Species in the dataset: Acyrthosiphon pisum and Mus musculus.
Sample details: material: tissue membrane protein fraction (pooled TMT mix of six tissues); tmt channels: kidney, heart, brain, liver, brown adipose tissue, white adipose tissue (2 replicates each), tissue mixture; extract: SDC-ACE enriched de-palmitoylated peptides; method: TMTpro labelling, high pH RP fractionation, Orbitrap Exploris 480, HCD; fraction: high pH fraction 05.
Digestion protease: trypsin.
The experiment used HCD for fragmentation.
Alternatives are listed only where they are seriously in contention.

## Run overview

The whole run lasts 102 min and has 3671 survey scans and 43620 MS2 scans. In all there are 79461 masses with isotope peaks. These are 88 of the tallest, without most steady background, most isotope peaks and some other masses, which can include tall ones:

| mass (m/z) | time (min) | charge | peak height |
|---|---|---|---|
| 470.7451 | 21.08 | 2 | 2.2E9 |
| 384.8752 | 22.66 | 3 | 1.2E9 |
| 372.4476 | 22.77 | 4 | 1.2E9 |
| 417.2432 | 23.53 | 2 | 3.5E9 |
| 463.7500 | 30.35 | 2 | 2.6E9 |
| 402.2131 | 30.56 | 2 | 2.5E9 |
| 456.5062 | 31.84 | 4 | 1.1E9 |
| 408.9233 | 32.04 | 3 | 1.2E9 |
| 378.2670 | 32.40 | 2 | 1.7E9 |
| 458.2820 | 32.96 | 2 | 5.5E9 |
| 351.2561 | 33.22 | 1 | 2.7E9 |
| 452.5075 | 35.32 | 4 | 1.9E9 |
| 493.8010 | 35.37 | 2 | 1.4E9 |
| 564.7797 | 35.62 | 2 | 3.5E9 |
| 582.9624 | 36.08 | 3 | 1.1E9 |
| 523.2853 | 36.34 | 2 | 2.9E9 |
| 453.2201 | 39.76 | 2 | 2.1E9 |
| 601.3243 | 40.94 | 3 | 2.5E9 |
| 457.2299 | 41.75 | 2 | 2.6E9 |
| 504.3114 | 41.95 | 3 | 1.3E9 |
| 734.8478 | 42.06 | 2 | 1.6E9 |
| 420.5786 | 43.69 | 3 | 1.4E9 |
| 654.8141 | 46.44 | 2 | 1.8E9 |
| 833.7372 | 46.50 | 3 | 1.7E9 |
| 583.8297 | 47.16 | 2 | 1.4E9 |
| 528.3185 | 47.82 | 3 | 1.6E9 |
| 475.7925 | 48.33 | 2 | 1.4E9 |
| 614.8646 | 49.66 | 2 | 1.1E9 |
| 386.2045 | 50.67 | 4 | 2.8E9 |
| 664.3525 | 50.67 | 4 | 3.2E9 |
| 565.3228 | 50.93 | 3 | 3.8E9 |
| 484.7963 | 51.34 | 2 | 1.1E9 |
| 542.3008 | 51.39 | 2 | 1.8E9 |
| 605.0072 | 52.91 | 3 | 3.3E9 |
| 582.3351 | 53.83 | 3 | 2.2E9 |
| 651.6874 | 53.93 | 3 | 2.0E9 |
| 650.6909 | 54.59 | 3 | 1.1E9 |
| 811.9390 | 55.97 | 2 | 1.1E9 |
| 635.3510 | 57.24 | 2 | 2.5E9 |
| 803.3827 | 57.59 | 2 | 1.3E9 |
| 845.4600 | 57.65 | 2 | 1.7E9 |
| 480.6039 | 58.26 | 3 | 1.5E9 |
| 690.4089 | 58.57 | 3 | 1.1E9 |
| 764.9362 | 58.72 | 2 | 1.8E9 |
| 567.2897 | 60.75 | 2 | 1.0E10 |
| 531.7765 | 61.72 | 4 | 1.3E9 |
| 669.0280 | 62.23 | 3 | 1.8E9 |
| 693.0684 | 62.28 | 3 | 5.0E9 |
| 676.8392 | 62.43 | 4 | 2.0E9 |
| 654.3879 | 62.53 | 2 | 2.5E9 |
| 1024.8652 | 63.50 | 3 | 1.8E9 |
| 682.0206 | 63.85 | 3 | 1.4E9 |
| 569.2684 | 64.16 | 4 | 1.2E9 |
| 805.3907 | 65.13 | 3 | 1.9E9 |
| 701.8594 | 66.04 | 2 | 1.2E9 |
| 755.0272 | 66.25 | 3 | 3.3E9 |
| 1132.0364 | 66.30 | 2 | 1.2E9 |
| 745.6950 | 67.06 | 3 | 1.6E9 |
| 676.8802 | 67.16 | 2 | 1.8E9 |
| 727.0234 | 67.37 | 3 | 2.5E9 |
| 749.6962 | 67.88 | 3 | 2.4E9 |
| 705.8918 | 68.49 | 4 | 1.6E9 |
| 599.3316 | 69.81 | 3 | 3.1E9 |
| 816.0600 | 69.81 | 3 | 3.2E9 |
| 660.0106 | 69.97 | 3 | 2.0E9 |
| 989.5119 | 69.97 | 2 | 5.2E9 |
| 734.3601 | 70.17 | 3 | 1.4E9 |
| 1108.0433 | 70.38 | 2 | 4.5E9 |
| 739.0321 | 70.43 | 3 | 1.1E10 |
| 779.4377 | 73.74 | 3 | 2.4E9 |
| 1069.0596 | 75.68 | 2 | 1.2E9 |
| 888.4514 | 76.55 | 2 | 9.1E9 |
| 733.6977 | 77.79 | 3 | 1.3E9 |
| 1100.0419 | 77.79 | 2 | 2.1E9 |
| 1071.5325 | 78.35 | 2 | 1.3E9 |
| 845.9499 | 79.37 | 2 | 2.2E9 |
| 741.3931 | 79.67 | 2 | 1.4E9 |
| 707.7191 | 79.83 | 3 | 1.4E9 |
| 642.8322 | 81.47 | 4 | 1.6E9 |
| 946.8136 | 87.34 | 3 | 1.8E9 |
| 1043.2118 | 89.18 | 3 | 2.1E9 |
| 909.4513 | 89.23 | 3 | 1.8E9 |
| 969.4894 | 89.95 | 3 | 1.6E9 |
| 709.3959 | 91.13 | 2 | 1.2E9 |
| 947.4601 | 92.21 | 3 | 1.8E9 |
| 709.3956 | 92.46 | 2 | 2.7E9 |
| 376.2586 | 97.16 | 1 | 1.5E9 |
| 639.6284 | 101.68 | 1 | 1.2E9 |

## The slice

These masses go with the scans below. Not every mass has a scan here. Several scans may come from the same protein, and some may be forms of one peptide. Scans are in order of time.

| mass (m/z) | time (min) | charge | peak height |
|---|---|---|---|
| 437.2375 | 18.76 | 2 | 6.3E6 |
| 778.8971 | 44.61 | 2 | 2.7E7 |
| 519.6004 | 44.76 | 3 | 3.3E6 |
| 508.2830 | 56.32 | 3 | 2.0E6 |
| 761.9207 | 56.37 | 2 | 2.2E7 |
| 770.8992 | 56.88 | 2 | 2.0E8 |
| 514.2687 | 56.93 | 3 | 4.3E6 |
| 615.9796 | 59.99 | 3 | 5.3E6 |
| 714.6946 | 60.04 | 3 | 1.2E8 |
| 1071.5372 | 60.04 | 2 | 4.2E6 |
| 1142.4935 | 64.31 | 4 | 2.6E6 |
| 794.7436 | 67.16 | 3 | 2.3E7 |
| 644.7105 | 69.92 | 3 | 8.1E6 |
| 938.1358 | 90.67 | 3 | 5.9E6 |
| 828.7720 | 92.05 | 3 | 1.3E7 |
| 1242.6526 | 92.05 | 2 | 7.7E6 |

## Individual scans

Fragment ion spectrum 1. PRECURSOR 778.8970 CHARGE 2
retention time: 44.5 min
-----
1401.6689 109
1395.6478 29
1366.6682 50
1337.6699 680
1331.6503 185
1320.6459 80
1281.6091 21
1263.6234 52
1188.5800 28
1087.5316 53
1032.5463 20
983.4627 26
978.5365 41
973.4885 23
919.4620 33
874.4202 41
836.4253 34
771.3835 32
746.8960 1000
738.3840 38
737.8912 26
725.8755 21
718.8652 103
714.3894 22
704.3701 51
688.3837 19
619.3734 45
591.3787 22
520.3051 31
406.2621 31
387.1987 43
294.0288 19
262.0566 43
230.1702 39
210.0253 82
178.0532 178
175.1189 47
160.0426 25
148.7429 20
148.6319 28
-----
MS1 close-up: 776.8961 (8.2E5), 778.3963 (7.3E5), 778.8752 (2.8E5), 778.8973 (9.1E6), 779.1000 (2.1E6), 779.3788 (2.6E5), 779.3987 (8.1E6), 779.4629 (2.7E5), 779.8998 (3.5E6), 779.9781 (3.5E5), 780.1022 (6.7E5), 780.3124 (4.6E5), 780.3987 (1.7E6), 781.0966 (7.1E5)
Rank 1: (tmtpro)-TNVC(cam)GM(ox)IQGTR [fairly confident]
Peaks accounted for: 175.1189 [y1]; 406.2621 [b1]; 520.3051 [b2]; 591.3787 [a3]; 619.3734 [b3]; 714.3894 [y7-CH4SO]; 746.8960 [parent-CH4SO++]; 836.4253 [b5]; 874.4202 [y8-CH4SO]; 919.4620 [b6-CH4SO]; 973.4885 [y9-CH4SO]; 983.4627 [b6]; 1032.5463 [b7-CH4SO]; 1087.5316 [y10-CH4SO]; 1263.6234 [b9-H2O]

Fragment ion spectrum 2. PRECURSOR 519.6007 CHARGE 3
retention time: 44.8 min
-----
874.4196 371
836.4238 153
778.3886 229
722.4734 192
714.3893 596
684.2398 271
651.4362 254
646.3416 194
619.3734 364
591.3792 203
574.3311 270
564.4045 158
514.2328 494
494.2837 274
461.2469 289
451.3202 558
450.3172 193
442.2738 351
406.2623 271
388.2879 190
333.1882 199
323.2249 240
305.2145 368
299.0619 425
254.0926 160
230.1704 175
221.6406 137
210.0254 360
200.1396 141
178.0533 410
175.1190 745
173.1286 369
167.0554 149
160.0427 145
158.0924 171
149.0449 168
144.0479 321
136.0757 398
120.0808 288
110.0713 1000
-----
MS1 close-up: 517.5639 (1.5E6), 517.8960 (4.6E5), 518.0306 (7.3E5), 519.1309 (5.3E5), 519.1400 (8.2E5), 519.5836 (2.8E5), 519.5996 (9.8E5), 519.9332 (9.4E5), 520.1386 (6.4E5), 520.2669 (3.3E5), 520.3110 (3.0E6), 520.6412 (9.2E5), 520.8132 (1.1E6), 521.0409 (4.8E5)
Same neutral mass as scan 1, in a different charge state and at about the same time. Recurring here: scan 1's b1, b3, b5 and y1.
Rank 1: (tmtpro)-TNVC(cam)GM(ox)IQGTR [confident]
Peaks accounted for: 158.0924 [y1-NH3]; 175.1190 [y1]; 305.2145 [intact tag]; 333.1882 [y3]; 406.2623 [b1]; 461.2469 [y4]; 574.3311 [y5]; 591.3792 [a3]; 619.3734 [b3]; 714.3893 [y7-CH4SO]; 778.3886 [y7]; 836.4238 [b5]; 874.4196 [y8-CH4SO]

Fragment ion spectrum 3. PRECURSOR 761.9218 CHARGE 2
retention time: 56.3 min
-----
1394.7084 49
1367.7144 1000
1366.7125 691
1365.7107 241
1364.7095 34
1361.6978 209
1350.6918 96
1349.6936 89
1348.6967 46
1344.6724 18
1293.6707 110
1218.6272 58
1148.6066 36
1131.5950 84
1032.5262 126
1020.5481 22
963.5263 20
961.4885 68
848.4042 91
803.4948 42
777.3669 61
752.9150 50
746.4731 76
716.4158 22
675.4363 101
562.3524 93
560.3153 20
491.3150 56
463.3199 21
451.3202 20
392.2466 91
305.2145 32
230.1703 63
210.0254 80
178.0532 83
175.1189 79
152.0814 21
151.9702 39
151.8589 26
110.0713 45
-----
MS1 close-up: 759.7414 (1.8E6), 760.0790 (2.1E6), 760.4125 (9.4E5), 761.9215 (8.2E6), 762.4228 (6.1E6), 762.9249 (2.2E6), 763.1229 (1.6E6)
Rank 1: (tmtpro)-SVALAGC(cam)GQLSR [confident]
Peaks accounted for: 175.1189 [y1]; 305.2145 [intact tag]; 392.2466 [b1]; 463.3199 [a2]; 491.3150 [b2]; 560.3153 [y5]; 562.3524 [b3]; 675.4363 [b4]; 746.4731 [b5]; 752.9150 [parent-H2O++]; 777.3669 [y7]; 803.4948 [b6]; 848.4042 [y8]; 961.4885 [y9]; 963.5263 [b7]; 1020.5481 [b8]; 1032.5262 [y10]; 1131.5950 [y11]; 1148.6066 [b9]

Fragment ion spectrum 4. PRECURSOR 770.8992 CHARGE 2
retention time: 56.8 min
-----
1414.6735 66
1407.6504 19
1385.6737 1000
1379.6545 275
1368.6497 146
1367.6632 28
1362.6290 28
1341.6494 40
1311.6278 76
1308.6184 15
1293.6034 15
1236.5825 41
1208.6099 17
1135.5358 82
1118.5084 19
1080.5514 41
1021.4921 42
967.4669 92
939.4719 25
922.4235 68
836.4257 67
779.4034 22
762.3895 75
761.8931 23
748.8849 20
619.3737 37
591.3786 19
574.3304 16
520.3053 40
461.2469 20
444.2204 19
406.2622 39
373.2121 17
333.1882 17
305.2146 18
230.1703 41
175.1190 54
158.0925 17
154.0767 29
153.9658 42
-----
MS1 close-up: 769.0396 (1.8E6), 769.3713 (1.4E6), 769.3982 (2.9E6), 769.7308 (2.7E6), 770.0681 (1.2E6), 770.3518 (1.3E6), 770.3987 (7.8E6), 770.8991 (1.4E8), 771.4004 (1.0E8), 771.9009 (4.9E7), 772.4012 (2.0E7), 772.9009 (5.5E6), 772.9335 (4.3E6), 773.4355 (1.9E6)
Relative to scan 1, the neutral mass is about 16.00 Da lighter. The peaks in common include that scan's b1, b2, b3, b5 and y1. Shifted by that mass: that scan's b6 to 967.4669.
Rank 1: (tmtpro)-TNVC(cam)GMIQGTR [confident]
Peaks accounted for: 158.0925 [y1-NH3]; 175.1190 [y1]; 305.2146 [intact tag]; 333.1882 [y3]; 406.2622 [b1]; 444.2204 [y4-NH3]; 461.2469 [y4]; 520.3053 [b2]; 574.3304 [y5]; 591.3786 [a3]; 619.3737 [b3]; 761.8931 [parent-H2O++]; 762.3895 [y7]; 779.4034 [b4]; 836.4257 [b5]; 922.4235 [y8]; 939.4719 [a6]; 967.4669 [b6]; 1021.4921 [y9]; 1080.5514 [b7]; 1118.5084 [y10-NH3]; 1135.5358 [y10]; 1208.6099 [b8]

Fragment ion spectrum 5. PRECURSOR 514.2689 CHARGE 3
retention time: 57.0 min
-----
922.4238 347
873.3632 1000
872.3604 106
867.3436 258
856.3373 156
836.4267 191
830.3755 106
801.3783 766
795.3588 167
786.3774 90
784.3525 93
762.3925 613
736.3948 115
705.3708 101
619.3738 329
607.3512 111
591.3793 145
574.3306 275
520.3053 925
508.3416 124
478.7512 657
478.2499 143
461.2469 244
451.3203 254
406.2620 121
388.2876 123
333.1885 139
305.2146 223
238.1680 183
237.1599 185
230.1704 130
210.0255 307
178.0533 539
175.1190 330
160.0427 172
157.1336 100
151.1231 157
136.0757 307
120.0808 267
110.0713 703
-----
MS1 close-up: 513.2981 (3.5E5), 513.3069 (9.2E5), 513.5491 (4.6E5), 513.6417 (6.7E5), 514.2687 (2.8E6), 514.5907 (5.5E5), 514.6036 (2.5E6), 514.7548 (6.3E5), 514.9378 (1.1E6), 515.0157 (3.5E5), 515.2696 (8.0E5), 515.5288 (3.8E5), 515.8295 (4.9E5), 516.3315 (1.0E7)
The same neutral mass as scan 4, at another charge and at about the same time. The peaks in common include scan 4's b3, b5, y1, y3, y4, y5, y7 and y8.
Rank 1: (tmtpro)-TNVC(cam)GMIQGTR [confident]
Peaks accounted for: 175.1190 [y1]; 305.2146 [intact tag]; 333.1885 [y3]; 406.2620 [b1]; 461.2469 [y4]; 520.3053 [b2]; 574.3306 [y5]; 591.3793 [a3]; 619.3738 [b3]; 705.3708 [y6]; 762.3925 [y7]; 836.4267 [b5]; 922.4238 [y8]

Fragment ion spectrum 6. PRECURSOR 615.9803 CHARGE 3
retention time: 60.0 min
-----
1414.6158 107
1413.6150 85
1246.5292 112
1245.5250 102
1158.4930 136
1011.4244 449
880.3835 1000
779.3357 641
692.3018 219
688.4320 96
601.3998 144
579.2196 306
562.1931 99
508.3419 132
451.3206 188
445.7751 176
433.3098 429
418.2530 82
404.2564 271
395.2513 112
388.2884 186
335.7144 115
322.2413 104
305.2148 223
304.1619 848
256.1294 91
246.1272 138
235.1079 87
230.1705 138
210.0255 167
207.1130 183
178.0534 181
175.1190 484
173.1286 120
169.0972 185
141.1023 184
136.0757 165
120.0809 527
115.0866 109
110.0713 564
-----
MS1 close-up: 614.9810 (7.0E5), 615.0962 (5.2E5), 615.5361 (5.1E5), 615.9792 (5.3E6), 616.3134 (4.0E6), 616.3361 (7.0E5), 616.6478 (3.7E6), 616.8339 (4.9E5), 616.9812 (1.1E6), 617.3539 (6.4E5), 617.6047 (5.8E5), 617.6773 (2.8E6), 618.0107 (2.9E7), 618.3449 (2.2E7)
Rank 1: (tmtpro)-KPASFMTSIC(cam)DER [fairly confident]
Peaks accounted for: 120.0809 [immonium F]; 141.1023 [int PA-CO]; 169.0972 [int PA]; 175.1190 [y1]; 207.1130 [int SF-CO]; 235.1079 [int SF]; 256.1294 [int PAS]; 304.1619 [y2]; 305.2148 [intact tag]; 335.7144 [b4-H2O++]; 418.2530 [b5++]; 433.3098 [b1]; 562.1931 [y4-NH3]; 579.2196 [y4]; 601.3998 [b3]; 688.4320 [b4]; 692.3018 [y5]; 779.3357 [y6]; 880.3835 [y7]; 1011.4244 [y8]; 1158.4930 [y9]; 1245.5250 [y10]; 1246.5292 [y10 isotope]; 1413.6150 [y12]; 1414.6158 [y12 isotope]

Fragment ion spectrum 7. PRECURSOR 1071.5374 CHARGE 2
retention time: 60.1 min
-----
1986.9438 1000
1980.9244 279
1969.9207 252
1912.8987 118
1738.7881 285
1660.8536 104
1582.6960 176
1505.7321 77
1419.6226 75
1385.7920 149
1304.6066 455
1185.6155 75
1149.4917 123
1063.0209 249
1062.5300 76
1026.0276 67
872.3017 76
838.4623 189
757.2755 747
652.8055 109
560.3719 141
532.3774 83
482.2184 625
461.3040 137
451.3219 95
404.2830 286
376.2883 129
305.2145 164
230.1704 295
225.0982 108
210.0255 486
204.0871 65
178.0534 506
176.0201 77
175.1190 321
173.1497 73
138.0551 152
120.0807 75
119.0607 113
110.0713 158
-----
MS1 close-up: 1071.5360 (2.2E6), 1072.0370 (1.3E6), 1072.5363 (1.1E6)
Rank 1: (tmtpro)-VGVYDK(tmtpro)DC(cam)DC(cam)FR [confident]
Peaks accounted for: 120.0807 [immonium F]; 175.1190 [y1]; 305.2145 [intact tag]; 376.2883 [a1]; 404.2830 [b1]; 461.3040 [b2]; 482.2184 [y3]; 532.3774 [a3]; 560.3719 [b3]; 652.8055 [y7++]; 757.2755 [y5]; 838.4623 [b5]; 872.3017 [y6]; 1062.5300 [parent-H2O++]; 1063.0209 [parent-NH3++]; 1304.6066 [y7]; 1385.7920 [b7]; 1419.6226 [y8]; 1582.6960 [y9]; 1660.8536 [b9]; 1738.7881 [y11]

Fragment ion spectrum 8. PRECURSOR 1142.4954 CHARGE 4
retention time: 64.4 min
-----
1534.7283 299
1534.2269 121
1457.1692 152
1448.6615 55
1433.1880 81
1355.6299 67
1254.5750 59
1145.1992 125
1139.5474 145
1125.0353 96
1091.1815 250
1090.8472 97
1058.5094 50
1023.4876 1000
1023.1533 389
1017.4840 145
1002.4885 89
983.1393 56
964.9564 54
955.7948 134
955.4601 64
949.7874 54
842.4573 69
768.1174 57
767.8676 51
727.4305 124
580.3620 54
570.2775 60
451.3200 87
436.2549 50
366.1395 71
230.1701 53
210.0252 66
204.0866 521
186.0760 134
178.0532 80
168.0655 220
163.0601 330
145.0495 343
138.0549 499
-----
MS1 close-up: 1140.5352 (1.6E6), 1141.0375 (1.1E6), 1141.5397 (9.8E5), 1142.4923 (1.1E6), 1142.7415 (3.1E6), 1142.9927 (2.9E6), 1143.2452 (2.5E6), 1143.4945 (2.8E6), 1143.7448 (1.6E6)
Rank 1: (tmtpro)-MYN(HexNAc2Hex8)C(cam)TATHTLLDHC(cam)DFEK(tmtpro) [fairly confident]
Peaks accounted for: 138.0549 [HexNAc fragment oxonium]; 168.0655 [HexNAc-2H2O oxonium]; 186.0760 [HexNAc-H2O oxonium]; 204.0866 [HexNAc oxonium]; 366.1395 [HexHexNAc oxonium]; 436.2549 [b1]; 451.3200 [y1]; 570.2775 [y6++]; 580.3620 [y2]; 727.4305 [y3]; 842.4573 [y4]; 955.4601 [Y0+++]; 955.7948 [Y0+++ isotope]; 1002.4885 [y5]; 1023.1533 [Y1+++]; 1023.4876 [Y1+++ isotope]; 1090.8472 [Y2+++]; 1091.1815 [Y2+++ isotope]; 1139.5474 [y6]; 1254.5750 [y7]; 1534.2269 [Y1++]; 1534.7283 [Y1++ isotope]

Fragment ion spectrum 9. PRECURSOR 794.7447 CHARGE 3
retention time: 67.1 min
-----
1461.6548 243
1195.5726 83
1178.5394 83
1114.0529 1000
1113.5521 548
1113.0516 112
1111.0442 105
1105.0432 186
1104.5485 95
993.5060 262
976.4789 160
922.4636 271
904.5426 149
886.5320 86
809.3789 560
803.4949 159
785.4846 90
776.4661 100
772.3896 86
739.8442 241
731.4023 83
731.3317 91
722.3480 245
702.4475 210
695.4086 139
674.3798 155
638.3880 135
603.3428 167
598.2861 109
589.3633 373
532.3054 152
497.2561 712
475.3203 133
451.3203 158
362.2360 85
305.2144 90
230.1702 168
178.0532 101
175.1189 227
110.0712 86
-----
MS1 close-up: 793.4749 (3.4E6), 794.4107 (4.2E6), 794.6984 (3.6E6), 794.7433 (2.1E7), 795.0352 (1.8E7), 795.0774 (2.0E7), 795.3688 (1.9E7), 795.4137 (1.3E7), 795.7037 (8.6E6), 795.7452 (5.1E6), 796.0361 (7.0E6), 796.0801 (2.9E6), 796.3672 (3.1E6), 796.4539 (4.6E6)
Rank 1: (tmtpro)-GLNLTTPGESDGFC(cam)ANRLR [confident]
Peaks accounted for: 175.1189 [y1]; 305.2144 [intact tag]; 362.2360 [b1]; 475.3203 [b2]; 497.2561 [y8++]; 589.3633 [b3]; 598.2861 [y10++]; 702.4475 [b4]; 731.3317 [y13-NH3++]; 739.8442 [y13++]; 772.3896 [y6-NH3]; 785.4846 [b5-H2O]; 803.4949 [b5]; 886.5320 [b6-H2O]; 904.5426 [b6]; 976.4789 [y8-NH3]; 993.5060 [y8]; 1104.5485 [b18++]; 1105.0432 [b18++ isotope]; 1178.5394 [y10-NH3]; 1195.5726 [y10]; 1461.6548 [y13-NH3]

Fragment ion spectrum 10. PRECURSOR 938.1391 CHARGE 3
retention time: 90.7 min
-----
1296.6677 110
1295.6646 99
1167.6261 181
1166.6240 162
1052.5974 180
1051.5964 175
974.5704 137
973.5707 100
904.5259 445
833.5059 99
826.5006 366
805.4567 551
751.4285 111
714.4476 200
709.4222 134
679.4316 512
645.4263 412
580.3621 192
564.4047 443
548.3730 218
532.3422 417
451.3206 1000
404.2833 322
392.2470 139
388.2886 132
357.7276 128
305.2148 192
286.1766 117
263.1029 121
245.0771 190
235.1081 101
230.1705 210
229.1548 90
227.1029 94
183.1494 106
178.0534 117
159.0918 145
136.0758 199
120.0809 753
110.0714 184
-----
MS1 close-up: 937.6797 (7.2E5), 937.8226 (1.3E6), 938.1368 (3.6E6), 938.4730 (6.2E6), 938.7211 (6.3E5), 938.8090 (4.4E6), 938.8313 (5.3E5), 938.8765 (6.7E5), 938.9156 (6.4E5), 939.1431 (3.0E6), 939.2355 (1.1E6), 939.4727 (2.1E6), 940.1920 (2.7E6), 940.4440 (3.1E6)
Rank 1: (tmtpro)-VQLC(cam)VFDEQGDEDFFDLK(tmtpro) [confident]
Peaks accounted for: 120.0809 [immonium F]; 235.1081 [int FD-CO]; 245.0771 [int DE]; 263.1029 [int FD]; 305.2148 [intact tag]; 404.2833 [b1]; 451.3206 [y1]; 532.3422 [b2]; 564.4047 [y2]; 645.4263 [b3]; 679.4316 [y3]; 805.4567 [b4]; 826.5006 [y4]; 904.5259 [b5]; 973.5707 [y5]; 1051.5964 [b6]; 1052.5974 [b6 isotope]; 1166.6240 [b7]; 1167.6261 [b7 isotope]; 1295.6646 [b8]; 1296.6677 [b8 isotope]

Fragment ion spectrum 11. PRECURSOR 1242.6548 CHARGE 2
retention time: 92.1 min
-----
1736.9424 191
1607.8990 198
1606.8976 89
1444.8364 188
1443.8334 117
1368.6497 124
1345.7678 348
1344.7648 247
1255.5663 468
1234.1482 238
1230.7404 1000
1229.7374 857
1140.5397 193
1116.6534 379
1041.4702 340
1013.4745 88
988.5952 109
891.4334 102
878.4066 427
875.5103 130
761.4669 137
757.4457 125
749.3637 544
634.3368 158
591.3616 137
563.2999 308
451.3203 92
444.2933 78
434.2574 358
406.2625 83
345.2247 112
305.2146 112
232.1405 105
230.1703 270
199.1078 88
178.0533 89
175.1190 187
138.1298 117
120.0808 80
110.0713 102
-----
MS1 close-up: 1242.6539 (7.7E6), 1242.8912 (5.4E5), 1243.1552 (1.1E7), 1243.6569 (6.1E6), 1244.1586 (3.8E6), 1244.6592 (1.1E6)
Rank 1: (tmtpro)-EEADEYVDIGALNGIFVLGR [confident]
Peaks accounted for: 120.0808 [immonium F]; 175.1190 [y1]; 232.1405 [y2]; 305.2146 [intact tag]; 345.2247 [y3]; 406.2625 [a1]; 434.2574 [b1]; 444.2933 [y4]; 563.2999 [b2]; 591.3616 [y5]; 634.3368 [b3]; 749.3637 [b4]; 761.4669 [y7]; 875.5103 [y8]; 878.4066 [b5]; 988.5952 [y9]; 1013.4745 [a6]; 1041.4702 [b6]; 1116.6534 [y11]; 1140.5397 [b7]; 1229.7374 [y12]; 1230.7404 [y12 isotope]; 1234.1482 [parent-NH3++]; 1255.5663 [b8]; 1344.7648 [y13]; 1345.7678 [y13 isotope]; 1368.6497 [b9]; 1443.8334 [y14]; 1444.8364 [y14 isotope]; 1606.8976 [y15]

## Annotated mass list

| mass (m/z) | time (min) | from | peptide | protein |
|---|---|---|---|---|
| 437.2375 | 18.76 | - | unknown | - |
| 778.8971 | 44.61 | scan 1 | (tmtpro)-TNVC(cam)GM(ox)IQGTR | Mep1a |
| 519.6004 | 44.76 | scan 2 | (tmtpro)-TNVC(cam)GM(ox)IQGTR | Mep1a |
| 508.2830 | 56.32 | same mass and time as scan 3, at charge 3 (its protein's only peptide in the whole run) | (tmtpro)-SVALAGC(cam)GQLSR | Fbxl15 (rests on one peptide) |
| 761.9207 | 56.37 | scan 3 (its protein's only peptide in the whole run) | (tmtpro)-SVALAGC(cam)GQLSR | Fbxl15 (rests on one peptide) |
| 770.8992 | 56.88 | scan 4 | (tmtpro)-TNVC(cam)GMIQGTR | Mep1a |
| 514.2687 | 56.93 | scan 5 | (tmtpro)-TNVC(cam)GMIQGTR | Mep1a |
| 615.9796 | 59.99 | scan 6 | (tmtpro)-KPASFMTSIC(cam)DER | Acly |
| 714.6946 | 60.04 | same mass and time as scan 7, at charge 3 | (tmtpro)-VGVYDK(tmtpro)DC(cam)DC(cam)FR | Mep1a |
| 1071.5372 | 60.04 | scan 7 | (tmtpro)-VGVYDK(tmtpro)DC(cam)DC(cam)FR | Mep1a |
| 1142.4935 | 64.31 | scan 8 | (tmtpro)-MYN(HexNAc2Hex8)C(cam)TATHTLLDHC(cam)DFEK(tmtpro) | Mep1a |
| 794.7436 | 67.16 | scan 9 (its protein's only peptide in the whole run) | (tmtpro)-GLNLTTPGESDGFC(cam)ANRLR | Coro7 (rests on one peptide) |
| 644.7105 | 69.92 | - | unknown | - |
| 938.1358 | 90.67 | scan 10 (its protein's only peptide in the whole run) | (tmtpro)-VQLC(cam)VFDEQGDEDFFDLK(tmtpro) | Diaph1 (rests on one peptide) |
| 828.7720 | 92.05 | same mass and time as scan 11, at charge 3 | (tmtpro)-EEADEYVDIGALNGIFVLGR | Acly |
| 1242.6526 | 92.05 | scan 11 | (tmtpro)-EEADEYVDIGALNGIFVLGR | Acly |

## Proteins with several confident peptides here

- Scans 1, 2, 4, 5, 7 and 8: 3 peptides of Meprin A subunit alpha (Mep1a, P28825). These scans cover residues 255-283 and 551-562 of its 747 residues.
- Scans 6 and 11: 2 peptides of ATP-citrate synthase (Acly, Q91V92). These scans cover residues 826-838 and 1036-1055 of its 1091 residues.